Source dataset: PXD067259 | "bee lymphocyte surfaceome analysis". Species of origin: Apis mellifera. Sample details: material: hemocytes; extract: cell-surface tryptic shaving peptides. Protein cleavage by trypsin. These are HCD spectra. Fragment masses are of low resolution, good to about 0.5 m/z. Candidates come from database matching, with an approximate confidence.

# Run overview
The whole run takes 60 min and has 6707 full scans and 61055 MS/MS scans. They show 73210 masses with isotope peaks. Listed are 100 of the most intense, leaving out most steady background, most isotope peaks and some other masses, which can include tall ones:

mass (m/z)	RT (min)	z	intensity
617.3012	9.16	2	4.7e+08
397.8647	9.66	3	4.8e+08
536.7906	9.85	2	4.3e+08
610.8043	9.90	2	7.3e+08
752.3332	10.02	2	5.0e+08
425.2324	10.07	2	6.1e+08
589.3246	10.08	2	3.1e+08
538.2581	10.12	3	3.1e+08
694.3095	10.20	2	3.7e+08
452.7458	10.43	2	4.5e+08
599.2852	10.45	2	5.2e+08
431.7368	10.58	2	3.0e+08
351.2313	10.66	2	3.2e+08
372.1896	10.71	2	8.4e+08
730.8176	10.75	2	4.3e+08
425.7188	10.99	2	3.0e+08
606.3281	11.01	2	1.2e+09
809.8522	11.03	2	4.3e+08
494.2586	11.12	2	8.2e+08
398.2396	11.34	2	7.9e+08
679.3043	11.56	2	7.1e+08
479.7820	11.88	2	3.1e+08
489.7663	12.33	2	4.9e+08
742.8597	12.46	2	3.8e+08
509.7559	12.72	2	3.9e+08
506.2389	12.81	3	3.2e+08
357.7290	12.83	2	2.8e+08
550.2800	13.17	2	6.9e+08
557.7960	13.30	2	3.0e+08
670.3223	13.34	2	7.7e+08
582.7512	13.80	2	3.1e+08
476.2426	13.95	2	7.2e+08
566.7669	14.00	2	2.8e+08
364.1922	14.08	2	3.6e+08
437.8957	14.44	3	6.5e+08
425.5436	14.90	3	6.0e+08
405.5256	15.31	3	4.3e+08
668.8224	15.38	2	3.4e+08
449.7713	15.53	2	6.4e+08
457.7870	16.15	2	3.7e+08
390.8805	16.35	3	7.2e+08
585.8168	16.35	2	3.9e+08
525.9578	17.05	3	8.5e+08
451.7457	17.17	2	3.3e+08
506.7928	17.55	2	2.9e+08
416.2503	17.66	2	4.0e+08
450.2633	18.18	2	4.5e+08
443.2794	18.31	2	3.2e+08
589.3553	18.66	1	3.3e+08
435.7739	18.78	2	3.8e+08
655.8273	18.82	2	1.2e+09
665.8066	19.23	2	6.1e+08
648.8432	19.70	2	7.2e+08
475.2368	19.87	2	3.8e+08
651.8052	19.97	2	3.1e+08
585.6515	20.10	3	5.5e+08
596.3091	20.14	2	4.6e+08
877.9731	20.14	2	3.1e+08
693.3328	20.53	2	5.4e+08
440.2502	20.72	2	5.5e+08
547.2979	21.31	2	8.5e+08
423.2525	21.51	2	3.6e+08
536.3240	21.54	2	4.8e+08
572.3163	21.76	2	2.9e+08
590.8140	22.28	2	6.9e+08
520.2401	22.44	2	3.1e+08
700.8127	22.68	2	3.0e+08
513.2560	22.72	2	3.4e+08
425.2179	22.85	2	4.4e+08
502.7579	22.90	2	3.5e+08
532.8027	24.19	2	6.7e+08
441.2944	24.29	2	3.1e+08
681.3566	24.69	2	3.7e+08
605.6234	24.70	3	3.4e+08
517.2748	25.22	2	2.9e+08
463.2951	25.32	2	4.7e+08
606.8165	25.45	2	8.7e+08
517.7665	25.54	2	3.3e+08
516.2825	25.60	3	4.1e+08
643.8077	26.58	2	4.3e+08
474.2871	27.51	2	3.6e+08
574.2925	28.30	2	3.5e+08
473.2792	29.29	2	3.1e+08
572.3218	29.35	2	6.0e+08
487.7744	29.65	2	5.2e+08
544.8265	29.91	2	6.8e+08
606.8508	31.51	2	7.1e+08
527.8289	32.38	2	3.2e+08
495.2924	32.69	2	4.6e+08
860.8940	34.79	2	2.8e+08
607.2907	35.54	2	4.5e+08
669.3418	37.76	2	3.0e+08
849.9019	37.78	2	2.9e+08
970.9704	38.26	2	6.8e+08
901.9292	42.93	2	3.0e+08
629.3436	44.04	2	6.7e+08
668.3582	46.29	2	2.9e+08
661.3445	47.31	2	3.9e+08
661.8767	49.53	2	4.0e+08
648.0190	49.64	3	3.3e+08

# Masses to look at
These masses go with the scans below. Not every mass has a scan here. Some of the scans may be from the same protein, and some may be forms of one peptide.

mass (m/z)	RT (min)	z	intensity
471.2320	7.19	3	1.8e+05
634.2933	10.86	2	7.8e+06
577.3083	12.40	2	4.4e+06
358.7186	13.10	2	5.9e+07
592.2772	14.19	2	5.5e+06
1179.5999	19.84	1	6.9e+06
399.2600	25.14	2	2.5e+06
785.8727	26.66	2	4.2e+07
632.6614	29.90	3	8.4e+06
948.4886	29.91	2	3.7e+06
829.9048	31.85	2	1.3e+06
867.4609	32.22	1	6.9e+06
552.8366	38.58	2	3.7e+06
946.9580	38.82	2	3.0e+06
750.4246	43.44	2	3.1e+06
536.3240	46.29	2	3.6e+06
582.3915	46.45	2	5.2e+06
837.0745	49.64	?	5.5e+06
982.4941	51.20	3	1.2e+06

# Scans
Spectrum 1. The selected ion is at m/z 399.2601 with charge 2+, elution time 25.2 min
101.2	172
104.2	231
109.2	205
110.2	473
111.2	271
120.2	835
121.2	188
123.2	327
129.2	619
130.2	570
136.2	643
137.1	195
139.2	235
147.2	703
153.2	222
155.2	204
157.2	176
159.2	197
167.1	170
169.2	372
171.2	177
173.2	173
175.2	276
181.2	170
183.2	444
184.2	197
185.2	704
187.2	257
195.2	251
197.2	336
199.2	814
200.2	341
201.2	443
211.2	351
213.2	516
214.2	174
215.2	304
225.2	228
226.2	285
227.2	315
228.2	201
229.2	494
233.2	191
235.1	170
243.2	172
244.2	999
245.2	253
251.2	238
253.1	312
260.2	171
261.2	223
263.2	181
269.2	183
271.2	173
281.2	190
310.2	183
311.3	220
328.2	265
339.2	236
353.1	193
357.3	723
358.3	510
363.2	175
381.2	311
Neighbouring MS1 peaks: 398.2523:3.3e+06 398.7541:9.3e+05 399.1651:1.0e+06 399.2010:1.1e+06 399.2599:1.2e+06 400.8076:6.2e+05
Interpreted peaks: 147.2 = y1, 244.2 = y2, 357.3 = y3, 229.2 = b2, 328.2 = b3, 310.2 = b3-H2O, 201.2 = a2
Top candidate: IDVILPK
How sure: medium
From: BBSome-interacting protein 1-like (725231, A0A7M6W8H5), if the peptide is right

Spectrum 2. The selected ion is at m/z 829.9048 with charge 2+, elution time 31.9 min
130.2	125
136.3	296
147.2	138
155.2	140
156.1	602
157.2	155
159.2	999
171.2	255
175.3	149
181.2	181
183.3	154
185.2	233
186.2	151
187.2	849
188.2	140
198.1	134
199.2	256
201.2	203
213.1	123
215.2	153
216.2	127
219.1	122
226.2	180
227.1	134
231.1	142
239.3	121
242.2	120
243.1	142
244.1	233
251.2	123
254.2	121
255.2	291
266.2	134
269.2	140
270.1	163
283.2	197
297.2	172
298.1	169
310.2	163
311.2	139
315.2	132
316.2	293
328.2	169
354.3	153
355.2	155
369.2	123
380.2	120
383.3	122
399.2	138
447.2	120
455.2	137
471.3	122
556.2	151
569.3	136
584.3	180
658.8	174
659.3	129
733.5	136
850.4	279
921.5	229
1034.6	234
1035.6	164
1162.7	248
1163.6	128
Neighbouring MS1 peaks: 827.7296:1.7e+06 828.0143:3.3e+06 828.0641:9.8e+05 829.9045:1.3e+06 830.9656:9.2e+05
Interpreted peaks: 156.1 = y1, 255.2 = y2, 455.2 = y4, 569.3 = y5, 187.2 = b2, 159.2 = a2, 136.3 = imm Y
Top candidate: SVIPTEADNYNSLVH
How sure: low
From: alpha-glucosidase (552381, A0A7M7RD50), if the peptide is right

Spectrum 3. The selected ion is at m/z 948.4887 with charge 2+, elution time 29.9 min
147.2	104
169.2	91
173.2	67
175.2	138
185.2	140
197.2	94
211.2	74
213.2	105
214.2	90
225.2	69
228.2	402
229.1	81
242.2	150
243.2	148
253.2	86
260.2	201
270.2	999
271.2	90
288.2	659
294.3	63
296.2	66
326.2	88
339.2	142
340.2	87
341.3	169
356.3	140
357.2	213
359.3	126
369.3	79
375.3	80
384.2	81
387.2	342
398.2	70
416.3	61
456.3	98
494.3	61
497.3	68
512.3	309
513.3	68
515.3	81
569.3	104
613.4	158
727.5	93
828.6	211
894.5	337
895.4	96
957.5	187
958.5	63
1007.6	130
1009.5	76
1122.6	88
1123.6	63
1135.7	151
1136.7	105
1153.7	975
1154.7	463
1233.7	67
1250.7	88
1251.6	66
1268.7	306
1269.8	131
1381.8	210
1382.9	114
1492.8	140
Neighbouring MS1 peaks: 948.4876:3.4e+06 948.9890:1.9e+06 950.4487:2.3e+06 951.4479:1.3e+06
Interpreted peaks: 147.2 = y1, 375.3 = y3, 512.3 = y4, 613.4 = y5, 727.5 = y6, 828.6 = y7, 957.5 = y8, 1153.7 = y10, 1268.7 = y11, 1381.8 = y12, 175.2 = b2, 288.2 = b3, 387.2 = b4, 515.3 = b5, 242.2 = y2-H2O, 357.2 = y3-H2O, 494.3 = y4-H2O, 1135.7 = y10-H2O, 1250.7 = y11-H2O, 1492.8 = y13-NH3, 270.2 = b3-H2O, 369.3 = b4-H2O, 497.3 = b5-H2O, 359.3 = a4, 260.2 = a3 or y2, 513.3 = y4 M+1, 958.5 = y8 M+1, 1154.7 = y10 M+1, 1269.8 = y11 M+1, 1382.9 = y12 M+1
Top candidate: SSIVQLDPVETNTHDLK
How sure: high
From: alpha-glucosidase (552381, A0A7M7RD50)

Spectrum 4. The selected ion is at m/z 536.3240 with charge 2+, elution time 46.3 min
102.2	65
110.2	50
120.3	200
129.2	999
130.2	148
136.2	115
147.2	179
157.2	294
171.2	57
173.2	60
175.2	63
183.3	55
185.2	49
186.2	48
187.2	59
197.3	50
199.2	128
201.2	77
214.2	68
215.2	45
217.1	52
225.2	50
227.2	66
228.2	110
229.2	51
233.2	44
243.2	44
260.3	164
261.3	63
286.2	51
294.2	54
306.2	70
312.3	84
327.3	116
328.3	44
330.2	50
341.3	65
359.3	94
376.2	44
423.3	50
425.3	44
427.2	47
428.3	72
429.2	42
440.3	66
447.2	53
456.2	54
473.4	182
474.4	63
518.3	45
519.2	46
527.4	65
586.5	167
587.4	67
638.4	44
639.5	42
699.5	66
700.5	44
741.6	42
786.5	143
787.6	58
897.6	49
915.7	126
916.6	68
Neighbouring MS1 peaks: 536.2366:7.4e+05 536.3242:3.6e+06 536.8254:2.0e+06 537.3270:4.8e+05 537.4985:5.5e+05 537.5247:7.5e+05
Interpreted peaks: 147.2 = y1, 260.3 = y2, 359.3 = y3, 473.4 = y4, 586.5 = y5, 699.5 = y6, 786.5 = y7, 915.7 = y8, 157.2 = b2, 286.2 = b3, 341.3 = y3-H2O, 129.2 = a2, 474.4 = y4 M+1, 587.4 = y5 M+1, 787.6 = y7 M+1, 916.6 = y8 M+1
Top candidate: GVESLLNVLK
How sure: high
From: alpha-glucosidase (552381, A0A7M7RD50)

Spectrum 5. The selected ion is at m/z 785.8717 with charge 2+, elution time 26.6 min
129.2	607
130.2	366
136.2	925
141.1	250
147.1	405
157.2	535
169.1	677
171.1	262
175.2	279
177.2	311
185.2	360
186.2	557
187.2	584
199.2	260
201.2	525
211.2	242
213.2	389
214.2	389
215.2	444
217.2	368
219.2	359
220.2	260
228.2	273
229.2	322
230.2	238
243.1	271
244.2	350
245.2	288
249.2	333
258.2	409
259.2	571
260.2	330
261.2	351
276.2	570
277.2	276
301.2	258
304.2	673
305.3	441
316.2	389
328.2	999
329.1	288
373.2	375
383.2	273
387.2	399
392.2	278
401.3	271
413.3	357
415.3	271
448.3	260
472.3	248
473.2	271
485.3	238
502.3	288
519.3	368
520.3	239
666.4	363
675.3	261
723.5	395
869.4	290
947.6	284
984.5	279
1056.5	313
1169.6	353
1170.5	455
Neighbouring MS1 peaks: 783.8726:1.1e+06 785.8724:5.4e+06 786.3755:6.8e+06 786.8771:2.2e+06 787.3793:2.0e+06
Interpreted peaks: 147.1 = y1, 519.3 = y4, 666.4 = y5, 157.2 = b2, 304.2 = b3, 502.3 = y4-NH3, 129.2 = a2, 276.2 = y2 or a3
Top candidate: VGFVNADTTFNEEK
How sure: fairly high
From: OBP13 (Obp13, A0A7M6UMJ2)

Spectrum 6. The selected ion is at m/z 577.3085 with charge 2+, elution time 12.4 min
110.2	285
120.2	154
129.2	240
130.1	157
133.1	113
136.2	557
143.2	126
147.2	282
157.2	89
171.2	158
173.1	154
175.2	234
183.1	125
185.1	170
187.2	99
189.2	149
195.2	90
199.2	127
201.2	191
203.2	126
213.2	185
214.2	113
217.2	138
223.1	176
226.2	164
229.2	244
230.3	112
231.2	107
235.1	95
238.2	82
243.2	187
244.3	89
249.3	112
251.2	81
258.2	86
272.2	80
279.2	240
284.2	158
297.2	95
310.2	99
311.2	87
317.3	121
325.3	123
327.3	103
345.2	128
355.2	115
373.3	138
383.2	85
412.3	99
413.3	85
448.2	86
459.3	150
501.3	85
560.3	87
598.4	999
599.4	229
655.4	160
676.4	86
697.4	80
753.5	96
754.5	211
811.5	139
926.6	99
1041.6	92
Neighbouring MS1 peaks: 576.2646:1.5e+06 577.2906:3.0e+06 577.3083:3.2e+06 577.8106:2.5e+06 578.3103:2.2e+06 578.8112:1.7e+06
Interpreted peaks: 147.2 = y1, 310.2 = y2, 753.5 = y7, 129.2 = y1-H2O, 213.2 = b2-H2O, 284.2 = b3-H2O, 383.2 = b4-H2O, 203.2 = a2, 373.3 = a4, 136.2 = imm Y
Top candidate: ETAVVATATYK
How sure: fairly high
From: alpha-glucosidase (552381, A0A7M7RD50)

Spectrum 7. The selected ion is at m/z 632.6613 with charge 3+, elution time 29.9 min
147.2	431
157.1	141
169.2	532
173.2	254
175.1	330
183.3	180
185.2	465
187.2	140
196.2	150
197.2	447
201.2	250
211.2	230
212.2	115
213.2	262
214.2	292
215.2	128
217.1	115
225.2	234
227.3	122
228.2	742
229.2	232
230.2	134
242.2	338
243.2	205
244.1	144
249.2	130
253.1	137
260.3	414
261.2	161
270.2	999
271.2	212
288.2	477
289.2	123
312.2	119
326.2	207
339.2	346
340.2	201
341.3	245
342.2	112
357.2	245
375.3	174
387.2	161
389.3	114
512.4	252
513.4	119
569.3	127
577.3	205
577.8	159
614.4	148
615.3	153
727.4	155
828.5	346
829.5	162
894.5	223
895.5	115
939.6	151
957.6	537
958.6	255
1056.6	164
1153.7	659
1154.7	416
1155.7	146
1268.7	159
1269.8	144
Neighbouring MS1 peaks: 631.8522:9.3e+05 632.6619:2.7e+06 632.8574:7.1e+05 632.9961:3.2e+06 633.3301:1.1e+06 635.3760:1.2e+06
The same neutral mass as scan 3, in a different charge state and at about the same time. Shared peaks include that scan's y1, y3, y4, y6, y7, y8, y10 and y11.
Interpreted peaks: 147.2 = y1, 260.3 = y2, 375.3 = y3, 512.4 = y4, 727.4 = y6, 828.5 = y7, 957.6 = y8, 1056.6 = y9, 1153.7 = y10, 577.3 = y10^2, 1268.7 = y11, 175.1 = b2, 288.2 = b3, 387.2 = b4, 939.6 = b9, 242.2 = y2-H2O, 157.1 = b2-H2O, 270.2 = b3-H2O, 829.5 = y7 M+1, 958.6 = y8 M+1, 1154.7 = y10 M+1, 1269.8 = y11 M+1
Top candidate: SSIVQLDPVETNTHDLK
How sure: high
From: alpha-glucosidase (552381, A0A7M7RD50)

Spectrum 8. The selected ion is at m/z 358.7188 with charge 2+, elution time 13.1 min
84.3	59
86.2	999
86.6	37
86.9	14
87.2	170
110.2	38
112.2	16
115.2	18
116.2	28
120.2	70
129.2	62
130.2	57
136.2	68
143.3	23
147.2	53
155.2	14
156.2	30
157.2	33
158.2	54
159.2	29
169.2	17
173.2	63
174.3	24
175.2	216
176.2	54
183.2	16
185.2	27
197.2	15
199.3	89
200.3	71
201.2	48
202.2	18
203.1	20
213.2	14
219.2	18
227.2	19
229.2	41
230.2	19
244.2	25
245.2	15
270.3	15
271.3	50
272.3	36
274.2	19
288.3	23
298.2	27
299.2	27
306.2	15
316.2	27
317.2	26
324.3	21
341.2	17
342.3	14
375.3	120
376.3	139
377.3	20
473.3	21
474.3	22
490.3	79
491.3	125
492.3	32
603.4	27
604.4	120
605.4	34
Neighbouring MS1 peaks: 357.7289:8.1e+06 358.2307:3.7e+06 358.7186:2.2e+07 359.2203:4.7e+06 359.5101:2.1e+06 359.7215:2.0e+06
Interpreted peaks: 147.2 = y1, 376.3 = y4, 490.3 = y5, 603.4 = y6, 129.2 = y1-H2O, 473.3 = y5-NH3, 324.3 = b3-NH3, 199.3 = a2, 377.3 = y4 M+1
Top candidate: LLNATGK
How sure: very low

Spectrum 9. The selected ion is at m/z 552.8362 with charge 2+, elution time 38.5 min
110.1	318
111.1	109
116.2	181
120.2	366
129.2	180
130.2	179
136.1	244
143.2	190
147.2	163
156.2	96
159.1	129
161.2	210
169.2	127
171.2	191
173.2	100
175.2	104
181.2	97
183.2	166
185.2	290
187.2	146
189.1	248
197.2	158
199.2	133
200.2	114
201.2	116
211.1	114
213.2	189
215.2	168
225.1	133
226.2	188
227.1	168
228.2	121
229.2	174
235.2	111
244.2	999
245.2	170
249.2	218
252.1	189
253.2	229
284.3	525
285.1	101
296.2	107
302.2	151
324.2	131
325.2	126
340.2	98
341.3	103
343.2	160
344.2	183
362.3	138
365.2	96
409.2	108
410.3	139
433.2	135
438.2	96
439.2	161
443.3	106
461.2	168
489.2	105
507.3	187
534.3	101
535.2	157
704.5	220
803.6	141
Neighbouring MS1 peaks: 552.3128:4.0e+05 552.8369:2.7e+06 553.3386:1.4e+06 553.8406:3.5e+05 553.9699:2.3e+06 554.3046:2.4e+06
Interpreted peaks: 147.2 = y1, 244.2 = y2, 343.2 = y3, 704.5 = y6, 803.6 = y7, 189.1 = b2, 302.2 = b3, 129.2 = y1-H2O, 226.2 = y2-H2O, 171.2 = b2-H2O, 284.3 = b3-H2O, 161.2 = a2, 120.2 = imm F
Top candidate: STIVLTFVPK
How sure: high
From: alpha-glucosidase (552381, A0A7M7RD50)

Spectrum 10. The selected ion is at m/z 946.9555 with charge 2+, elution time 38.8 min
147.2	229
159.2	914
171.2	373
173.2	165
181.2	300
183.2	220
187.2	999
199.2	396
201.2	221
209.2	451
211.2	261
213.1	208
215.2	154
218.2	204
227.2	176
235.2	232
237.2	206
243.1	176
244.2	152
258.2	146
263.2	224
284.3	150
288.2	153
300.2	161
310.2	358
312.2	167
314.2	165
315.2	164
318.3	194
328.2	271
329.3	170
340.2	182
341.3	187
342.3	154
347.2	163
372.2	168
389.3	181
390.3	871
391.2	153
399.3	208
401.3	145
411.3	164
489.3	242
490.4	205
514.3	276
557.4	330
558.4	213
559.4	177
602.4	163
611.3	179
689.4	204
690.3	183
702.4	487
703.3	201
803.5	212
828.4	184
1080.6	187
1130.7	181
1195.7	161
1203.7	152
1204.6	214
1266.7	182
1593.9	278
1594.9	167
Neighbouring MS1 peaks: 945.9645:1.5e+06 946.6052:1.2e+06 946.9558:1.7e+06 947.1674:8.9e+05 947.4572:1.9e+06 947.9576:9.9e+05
Interpreted peaks: 390.3 = y3, 489.3 = y4, 602.4 = y5, 689.4 = y6, 803.5 = y7, 1080.6 = y9, 1195.7 = y10, 1266.7 = y11, 1593.9 = y14, 187.2 = b2, 300.2 = b3, 1204.6 = b11, 235.2 = y2-H2O, 372.2 = y3-H2O, 159.2 = a2, 391.2 = y3 M+1, 1594.9 = y14 M+1
Top candidate: SVIPTEADNYNSLVHAY
How sure: high
From: alpha-glucosidase (552381, A0A7M7RD50)

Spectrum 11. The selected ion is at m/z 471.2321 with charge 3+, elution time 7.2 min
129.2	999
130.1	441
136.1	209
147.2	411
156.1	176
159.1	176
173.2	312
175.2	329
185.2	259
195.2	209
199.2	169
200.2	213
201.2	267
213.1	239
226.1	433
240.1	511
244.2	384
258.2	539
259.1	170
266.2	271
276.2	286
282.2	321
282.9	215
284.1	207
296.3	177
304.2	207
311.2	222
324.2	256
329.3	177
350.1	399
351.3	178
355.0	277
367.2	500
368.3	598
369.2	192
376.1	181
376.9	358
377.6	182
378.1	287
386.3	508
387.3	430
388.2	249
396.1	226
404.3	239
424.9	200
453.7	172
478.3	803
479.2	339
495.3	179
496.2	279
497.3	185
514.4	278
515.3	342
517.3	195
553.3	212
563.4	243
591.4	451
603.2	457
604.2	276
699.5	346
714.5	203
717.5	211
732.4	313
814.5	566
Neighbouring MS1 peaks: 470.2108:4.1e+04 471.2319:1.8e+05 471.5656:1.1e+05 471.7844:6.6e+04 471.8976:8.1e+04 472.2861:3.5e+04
Interpreted peaks: 147.2 = y1, 276.2 = y2, 404.3 = y3, 603.2 = y5, 732.4 = y6, 591.4 = y10^2, 368.3 = b3, 496.2 = b4, 129.2 = y1-H2O, 213.1 = b2-H2O, 369.2 = b3 M+1
Top candidate: ETHQIAEAQQEK
How sure: high
From: Serine/arginine repetitive matrix protein 2 isoform X1 (LOC725959, A0A7M7G236)

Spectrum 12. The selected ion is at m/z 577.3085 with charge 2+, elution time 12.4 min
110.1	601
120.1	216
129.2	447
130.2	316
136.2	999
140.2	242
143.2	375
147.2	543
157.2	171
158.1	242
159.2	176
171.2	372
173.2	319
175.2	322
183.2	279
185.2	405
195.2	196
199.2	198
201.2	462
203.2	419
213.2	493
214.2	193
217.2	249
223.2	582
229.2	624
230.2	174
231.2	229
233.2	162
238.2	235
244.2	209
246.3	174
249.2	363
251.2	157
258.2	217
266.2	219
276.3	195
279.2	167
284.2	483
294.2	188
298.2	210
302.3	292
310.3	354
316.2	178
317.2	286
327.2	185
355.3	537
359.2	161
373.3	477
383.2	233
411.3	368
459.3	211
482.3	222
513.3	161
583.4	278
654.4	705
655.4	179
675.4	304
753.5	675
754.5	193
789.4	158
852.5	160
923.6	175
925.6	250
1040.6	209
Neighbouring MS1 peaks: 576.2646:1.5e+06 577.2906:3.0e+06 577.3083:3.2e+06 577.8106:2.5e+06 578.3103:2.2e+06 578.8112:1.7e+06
Same precursor as scan 6 and at about the same time. Shared peaks include scan 6's y1, y2 and y7.
Interpreted peaks: 147.2 = y1, 310.3 = y2, 411.3 = y3, 482.3 = y4, 583.4 = y5, 654.4 = y6, 753.5 = y7, 852.5 = y8, 923.6 = y9, 231.2 = b2, 302.3 = b3, 129.2 = y1-H2O, 213.2 = b2-H2O, 284.2 = b3-H2O, 383.2 = b4-H2O, 203.2 = a2, 373.3 = a4, 136.2 = imm Y, 655.4 = y6 M+1, 754.5 = y7 M+1
Top candidate: ETAVVATATYK
How sure: high
From: alpha-glucosidase (552381, A0A7M7RD50)

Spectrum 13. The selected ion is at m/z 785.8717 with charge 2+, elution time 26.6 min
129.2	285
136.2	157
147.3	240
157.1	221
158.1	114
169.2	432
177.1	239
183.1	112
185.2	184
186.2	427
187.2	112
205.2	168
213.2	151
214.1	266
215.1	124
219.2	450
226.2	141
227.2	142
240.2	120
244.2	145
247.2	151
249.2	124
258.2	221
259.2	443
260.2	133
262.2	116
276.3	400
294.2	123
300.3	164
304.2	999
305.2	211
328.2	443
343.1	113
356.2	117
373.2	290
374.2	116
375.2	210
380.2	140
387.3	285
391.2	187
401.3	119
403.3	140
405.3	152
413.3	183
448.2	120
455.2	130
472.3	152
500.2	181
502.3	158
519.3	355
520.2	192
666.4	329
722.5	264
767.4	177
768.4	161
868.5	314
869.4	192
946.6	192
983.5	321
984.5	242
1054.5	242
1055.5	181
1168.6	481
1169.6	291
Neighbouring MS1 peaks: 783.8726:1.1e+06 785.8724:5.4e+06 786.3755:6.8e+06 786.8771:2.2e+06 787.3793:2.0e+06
The same precursor as scan 5 and at about the same time. The peaks in common include that scan's b2, b3, y1, y4 and y5.
Interpreted peaks: 147.3 = y1, 405.3 = y3, 519.3 = y4, 666.4 = y5, 767.4 = y6, 868.5 = y7, 983.5 = y8, 1054.5 = y9, 1168.6 = y10, 157.1 = b2, 304.2 = b3, 403.3 = b4, 259.2 = y2-NH3, 387.3 = y3-H2O, 502.3 = y4-NH3, 500.2 = b5-NH3, 375.2 = a4, 129.2 = a2 or y1-H2O, 276.3 = y2 or a3, 869.4 = y7 M+1, 984.5 = y8 M+1, 1055.5 = y9 M+1, 1169.6 = y10 M+1
Top candidate: VGFVNADTTFNEEK
How sure: high
From: OBP13 (Obp13, A0A7M6UMJ2)

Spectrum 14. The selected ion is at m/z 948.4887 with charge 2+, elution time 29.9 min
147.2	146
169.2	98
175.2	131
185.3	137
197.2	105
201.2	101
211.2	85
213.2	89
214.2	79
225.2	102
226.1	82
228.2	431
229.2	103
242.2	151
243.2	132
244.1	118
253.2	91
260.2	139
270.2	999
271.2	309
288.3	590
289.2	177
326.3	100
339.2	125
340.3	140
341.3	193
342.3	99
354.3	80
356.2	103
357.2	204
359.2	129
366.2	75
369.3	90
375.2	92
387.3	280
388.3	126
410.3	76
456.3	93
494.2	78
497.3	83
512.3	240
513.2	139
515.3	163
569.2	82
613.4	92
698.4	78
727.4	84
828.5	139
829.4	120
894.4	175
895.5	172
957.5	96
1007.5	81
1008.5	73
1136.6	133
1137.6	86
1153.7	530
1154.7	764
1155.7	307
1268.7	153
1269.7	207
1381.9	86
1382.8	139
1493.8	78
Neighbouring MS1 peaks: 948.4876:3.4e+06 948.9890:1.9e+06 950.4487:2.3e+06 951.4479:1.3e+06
The same precursor as scan 3 and at about the same time. Recurring here: scan 3's y4, y5, y6, y7, y8, y10, y11 and y12.
Interpreted peaks: 375.2 = y3, 512.3 = y4, 613.4 = y5, 727.4 = y6, 828.5 = y7, 957.5 = y8, 1153.7 = y10, 1268.7 = y11, 1381.9 = y12, 175.2 = b2, 288.3 = b3, 387.3 = b4, 515.3 = b5, 242.2 = y2-H2O, 357.2 = y3-H2O, 494.2 = y4-H2O, 270.2 = b3-H2O, 369.3 = b4-H2O, 497.3 = b5-H2O, 359.2 = a4, 1493.8 = a14, 147.2 = y1 or a2, 260.2 = y2 or a3
Top candidate: SSIVQLDPVETNTHDLK
How sure: high
From: alpha-glucosidase (552381, A0A7M7RD50)

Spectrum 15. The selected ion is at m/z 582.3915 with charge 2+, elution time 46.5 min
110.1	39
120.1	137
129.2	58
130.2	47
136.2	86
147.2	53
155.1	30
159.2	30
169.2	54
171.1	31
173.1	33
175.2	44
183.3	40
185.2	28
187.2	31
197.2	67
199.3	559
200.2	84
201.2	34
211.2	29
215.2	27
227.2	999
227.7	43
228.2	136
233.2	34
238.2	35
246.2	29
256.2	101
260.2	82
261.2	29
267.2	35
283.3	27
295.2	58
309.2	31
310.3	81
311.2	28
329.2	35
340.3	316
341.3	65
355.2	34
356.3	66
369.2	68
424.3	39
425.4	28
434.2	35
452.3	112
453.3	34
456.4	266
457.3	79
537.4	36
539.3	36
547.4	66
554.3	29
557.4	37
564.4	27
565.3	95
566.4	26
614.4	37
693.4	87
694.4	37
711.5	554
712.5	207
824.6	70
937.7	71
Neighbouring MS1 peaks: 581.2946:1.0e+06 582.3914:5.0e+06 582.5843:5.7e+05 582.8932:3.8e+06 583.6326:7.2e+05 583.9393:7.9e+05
Interpreted peaks: 147.2 = y1, 260.2 = y2, 456.4 = y4, 557.4 = y5, 614.4 = y6, 711.5 = y7, 356.3 = y7^2, 824.6 = y8, 937.7 = y9, 227.2 = b2, 340.3 = b3, 129.2 = y1-H2O, 539.3 = y5-H2O, 693.4 = y7-H2O, 199.3 = a2, 457.3 = y4 M+1, 712.5 = y7 M+1
Top candidate: ILLLPGTPVLK
How sure: high
From: alpha-glucosidase (552381, A0A7M7RD50)

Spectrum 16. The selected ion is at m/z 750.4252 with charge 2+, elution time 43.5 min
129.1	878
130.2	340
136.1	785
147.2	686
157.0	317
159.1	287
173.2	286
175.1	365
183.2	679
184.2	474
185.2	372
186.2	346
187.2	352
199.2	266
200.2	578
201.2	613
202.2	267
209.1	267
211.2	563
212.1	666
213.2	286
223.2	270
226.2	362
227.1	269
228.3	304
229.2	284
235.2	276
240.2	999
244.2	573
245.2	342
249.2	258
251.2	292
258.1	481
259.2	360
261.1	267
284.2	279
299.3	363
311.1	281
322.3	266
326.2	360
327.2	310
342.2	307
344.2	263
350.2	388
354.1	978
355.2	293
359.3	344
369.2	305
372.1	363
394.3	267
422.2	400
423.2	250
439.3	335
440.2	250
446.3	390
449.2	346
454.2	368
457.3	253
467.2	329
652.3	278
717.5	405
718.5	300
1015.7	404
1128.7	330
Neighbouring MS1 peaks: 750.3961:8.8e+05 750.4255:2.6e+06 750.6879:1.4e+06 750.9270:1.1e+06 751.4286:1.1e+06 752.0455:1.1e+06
Interpreted peaks: 147.2 = y1, 359.3 = y3, 446.3 = y4, 717.5 = y7, 1015.7 = y10, 1128.7 = y11, 258.1 = b2, 372.1 = b3, 129.1 = y1-H2O, 240.2 = b2-H2O, 354.1 = b3-H2O, 652.3 = b6-H2O, 344.2 = a3, 457.3 = a4
Top candidate: EQNINAISLASIVK
How sure: high
From: alpha-glucosidase (552381, A0A7M7RD50)

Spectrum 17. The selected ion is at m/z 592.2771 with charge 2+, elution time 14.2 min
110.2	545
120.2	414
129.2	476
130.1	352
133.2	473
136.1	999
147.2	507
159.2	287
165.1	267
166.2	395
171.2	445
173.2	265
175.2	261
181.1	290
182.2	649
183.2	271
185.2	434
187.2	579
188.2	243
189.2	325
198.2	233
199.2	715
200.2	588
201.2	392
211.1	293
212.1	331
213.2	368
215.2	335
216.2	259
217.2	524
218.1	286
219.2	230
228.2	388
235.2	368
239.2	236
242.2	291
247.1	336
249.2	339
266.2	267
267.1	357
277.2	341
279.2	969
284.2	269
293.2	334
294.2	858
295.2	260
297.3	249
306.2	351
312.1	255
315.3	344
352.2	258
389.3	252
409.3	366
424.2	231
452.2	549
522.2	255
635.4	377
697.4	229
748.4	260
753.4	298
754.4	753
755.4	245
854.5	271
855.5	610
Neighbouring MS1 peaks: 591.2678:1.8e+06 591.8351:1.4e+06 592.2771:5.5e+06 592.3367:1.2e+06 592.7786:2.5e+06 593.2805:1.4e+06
Interpreted peaks: 147.2 = y1, 294.2 = y2, 409.3 = y3, 753.4 = y7, 854.5 = y8, 217.2 = b2, 129.2 = y1-H2O, 199.2 = b2-H2O, 312.1 = b3-H2O, 189.2 = a2, 120.2 = imm F
Top candidate: ESLTGGTEDFK
How sure: high
From: alpha-glucosidase (552381, A0A7M7RD50)

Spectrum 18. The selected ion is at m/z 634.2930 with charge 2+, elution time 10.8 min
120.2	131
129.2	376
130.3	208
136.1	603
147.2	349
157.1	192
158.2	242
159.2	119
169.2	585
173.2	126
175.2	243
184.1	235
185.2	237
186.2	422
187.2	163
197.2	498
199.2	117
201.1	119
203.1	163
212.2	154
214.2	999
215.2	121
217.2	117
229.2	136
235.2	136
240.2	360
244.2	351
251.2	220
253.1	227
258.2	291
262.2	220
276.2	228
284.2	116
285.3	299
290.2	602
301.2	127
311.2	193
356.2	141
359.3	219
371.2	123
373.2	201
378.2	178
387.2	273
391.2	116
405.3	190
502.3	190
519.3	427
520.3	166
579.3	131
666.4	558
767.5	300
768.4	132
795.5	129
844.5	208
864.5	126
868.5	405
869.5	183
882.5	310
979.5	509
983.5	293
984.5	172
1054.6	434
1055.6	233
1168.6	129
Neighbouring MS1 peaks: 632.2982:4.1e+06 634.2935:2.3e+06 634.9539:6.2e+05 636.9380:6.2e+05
Compared with scan 5, this peptide measures about 303.16 Da lighter. The peaks in common include that scan's y1, y4 and y5.
Interpreted peaks: 147.2 = y1, 276.2 = y2, 405.3 = y3, 519.3 = y4, 666.4 = y5, 767.5 = y6, 868.5 = y7, 983.5 = y8, 1054.6 = y9, 1168.6 = y10, 214.2 = b2, 285.3 = b3, 129.2 = y1-H2O, 258.2 = y2-H2O, 387.2 = y3-H2O, 502.3 = y4-NH3, 197.2 = b2-NH3, 186.2 = a2, 120.2 = imm F, 520.3 = y4 M+1, 768.4 = y6 M+1, 869.5 = y7 M+1, 984.5 = y8 M+1, 1055.6 = y9 M+1
Top candidate: VNADTTFNEEK
How sure: high
From: OBP13 (Obp13, A0A7M6UMJ2)

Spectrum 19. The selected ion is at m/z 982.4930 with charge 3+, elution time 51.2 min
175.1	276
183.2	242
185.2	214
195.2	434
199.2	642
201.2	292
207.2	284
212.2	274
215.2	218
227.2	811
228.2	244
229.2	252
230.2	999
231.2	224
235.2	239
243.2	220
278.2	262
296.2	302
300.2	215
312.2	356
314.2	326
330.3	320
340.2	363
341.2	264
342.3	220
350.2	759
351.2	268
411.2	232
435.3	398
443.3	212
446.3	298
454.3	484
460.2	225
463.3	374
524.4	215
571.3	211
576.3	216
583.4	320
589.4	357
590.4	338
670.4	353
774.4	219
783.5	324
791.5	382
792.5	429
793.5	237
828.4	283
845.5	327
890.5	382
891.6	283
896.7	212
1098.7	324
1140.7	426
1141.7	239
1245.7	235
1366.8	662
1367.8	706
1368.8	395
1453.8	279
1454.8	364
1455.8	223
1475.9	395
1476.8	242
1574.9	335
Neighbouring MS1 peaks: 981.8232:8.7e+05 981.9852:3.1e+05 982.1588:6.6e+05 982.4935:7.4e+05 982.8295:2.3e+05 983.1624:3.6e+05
Interpreted peaks: 446.3 = y3, 583.4 = y4, 670.4 = y5, 783.5 = y6, 896.7 = y7, 1098.7 = y9, 1475.9 = y12, 1574.9 = y13, 230.2 = b2, 243.2 = y2-NH3, 212.2 = b2-H2O, 1453.8 = b13-NH3, 828.4 = b7-H2O or y14-H2O^2, 1245.7 = y10 or y21^2, 1476.8 = y12 M+1
Top candidate: TQPELNYNNPTVVTEFSDILSHWIK
How sure: fairly high
From: alpha-glucosidase (552381, A0A7M7RD50)

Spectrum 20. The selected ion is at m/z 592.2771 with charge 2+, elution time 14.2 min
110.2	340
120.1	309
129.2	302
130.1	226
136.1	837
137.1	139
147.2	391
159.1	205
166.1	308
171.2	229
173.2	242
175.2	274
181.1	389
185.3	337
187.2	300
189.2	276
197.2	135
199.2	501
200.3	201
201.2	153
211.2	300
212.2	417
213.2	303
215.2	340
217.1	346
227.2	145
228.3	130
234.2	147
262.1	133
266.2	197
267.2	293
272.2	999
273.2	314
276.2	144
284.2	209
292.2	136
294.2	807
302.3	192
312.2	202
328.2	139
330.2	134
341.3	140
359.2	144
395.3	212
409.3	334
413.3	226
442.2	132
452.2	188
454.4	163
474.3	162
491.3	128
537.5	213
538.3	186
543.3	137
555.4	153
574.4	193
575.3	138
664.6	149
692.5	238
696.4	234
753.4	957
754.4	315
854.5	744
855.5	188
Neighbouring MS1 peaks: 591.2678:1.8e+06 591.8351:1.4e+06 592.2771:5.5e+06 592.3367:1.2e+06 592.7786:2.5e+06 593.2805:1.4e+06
The same precursor as scan 17 and at about the same time. Shared peaks include scan 17's b2, y1, y2, y3, y7 and y8.
Interpreted peaks: 147.2 = y1, 294.2 = y2, 409.3 = y3, 538.3 = y4, 696.4 = y6, 753.4 = y7, 854.5 = y8, 217.1 = b2, 330.2 = b3, 129.2 = y1-H2O, 276.2 = y2-H2O, 199.2 = b2-H2O, 312.2 = b3-H2O, 413.3 = b4-H2O, 189.2 = a2, 302.3 = a3, 120.1 = imm F, 754.4 = y7 M+1, 855.5 = y8 M+1
Top candidate: ESLTGGTEDFK
How sure: high
From: alpha-glucosidase (552381, A0A7M7RD50)

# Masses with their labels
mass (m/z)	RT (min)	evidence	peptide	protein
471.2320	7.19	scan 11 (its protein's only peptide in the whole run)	ETHQIAEAQQEK	Serine/arginine repetitive matrix protein 2 isoform X1 (A0A7M7G236) (rests on one peptide)
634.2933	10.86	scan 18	VNADTTFNEEK	Obp13
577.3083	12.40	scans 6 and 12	ETAVVATATYK	alpha-glucosidase (A0A7M7RD50)
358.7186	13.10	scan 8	LLNATGK (only a guess)	-
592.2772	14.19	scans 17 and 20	ESLTGGTEDFK	alpha-glucosidase (A0A7M7RD50)
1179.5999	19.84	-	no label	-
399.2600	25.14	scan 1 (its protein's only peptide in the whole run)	IDVILPK (uncertain)	BBSome-interacting protein 1-like (A0A7M6W8H5), if the peptide is right (rests on one peptide)
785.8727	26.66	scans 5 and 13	VGFVNADTTFNEEK	Obp13
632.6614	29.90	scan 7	SSIVQLDPVETNTHDLK	alpha-glucosidase (A0A7M7RD50)
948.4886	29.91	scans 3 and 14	SSIVQLDPVETNTHDLK	alpha-glucosidase (A0A7M7RD50)
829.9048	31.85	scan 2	SVIPTEADNYNSLVH (uncertain)	alpha-glucosidase (A0A7M7RD50), if the peptide is right
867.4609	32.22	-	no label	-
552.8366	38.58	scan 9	STIVLTFVPK	alpha-glucosidase (A0A7M7RD50)
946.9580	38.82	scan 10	SVIPTEADNYNSLVHAY	alpha-glucosidase (A0A7M7RD50)
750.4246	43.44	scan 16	EQNINAISLASIVK	alpha-glucosidase (A0A7M7RD50)
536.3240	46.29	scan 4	GVESLLNVLK	alpha-glucosidase (A0A7M7RD50)
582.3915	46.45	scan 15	ILLLPGTPVLK	alpha-glucosidase (A0A7M7RD50)
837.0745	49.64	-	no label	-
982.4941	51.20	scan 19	TQPELNYNNPTVVTEFSDILSHWIK	alpha-glucosidase (A0A7M7RD50)

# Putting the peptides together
- Scans 3, 4, 6, 7, 9, 10, 12, 14, 15, 16, 17, 19 and 20: 9 peptides of alpha-glucosidase (552381, A0A7M7RD50). These scans cover residues 19-29, 161-212, 313-337, 363-379, 490-500 and 608-617 of its 618 residues. Scan 2 may belong here too.
- Scans 5, 13 and 18: 2 peptides of OBP13 (Obp13, A0A7M6UMJ2). These scans cover residues 70-83 of its 132 residues.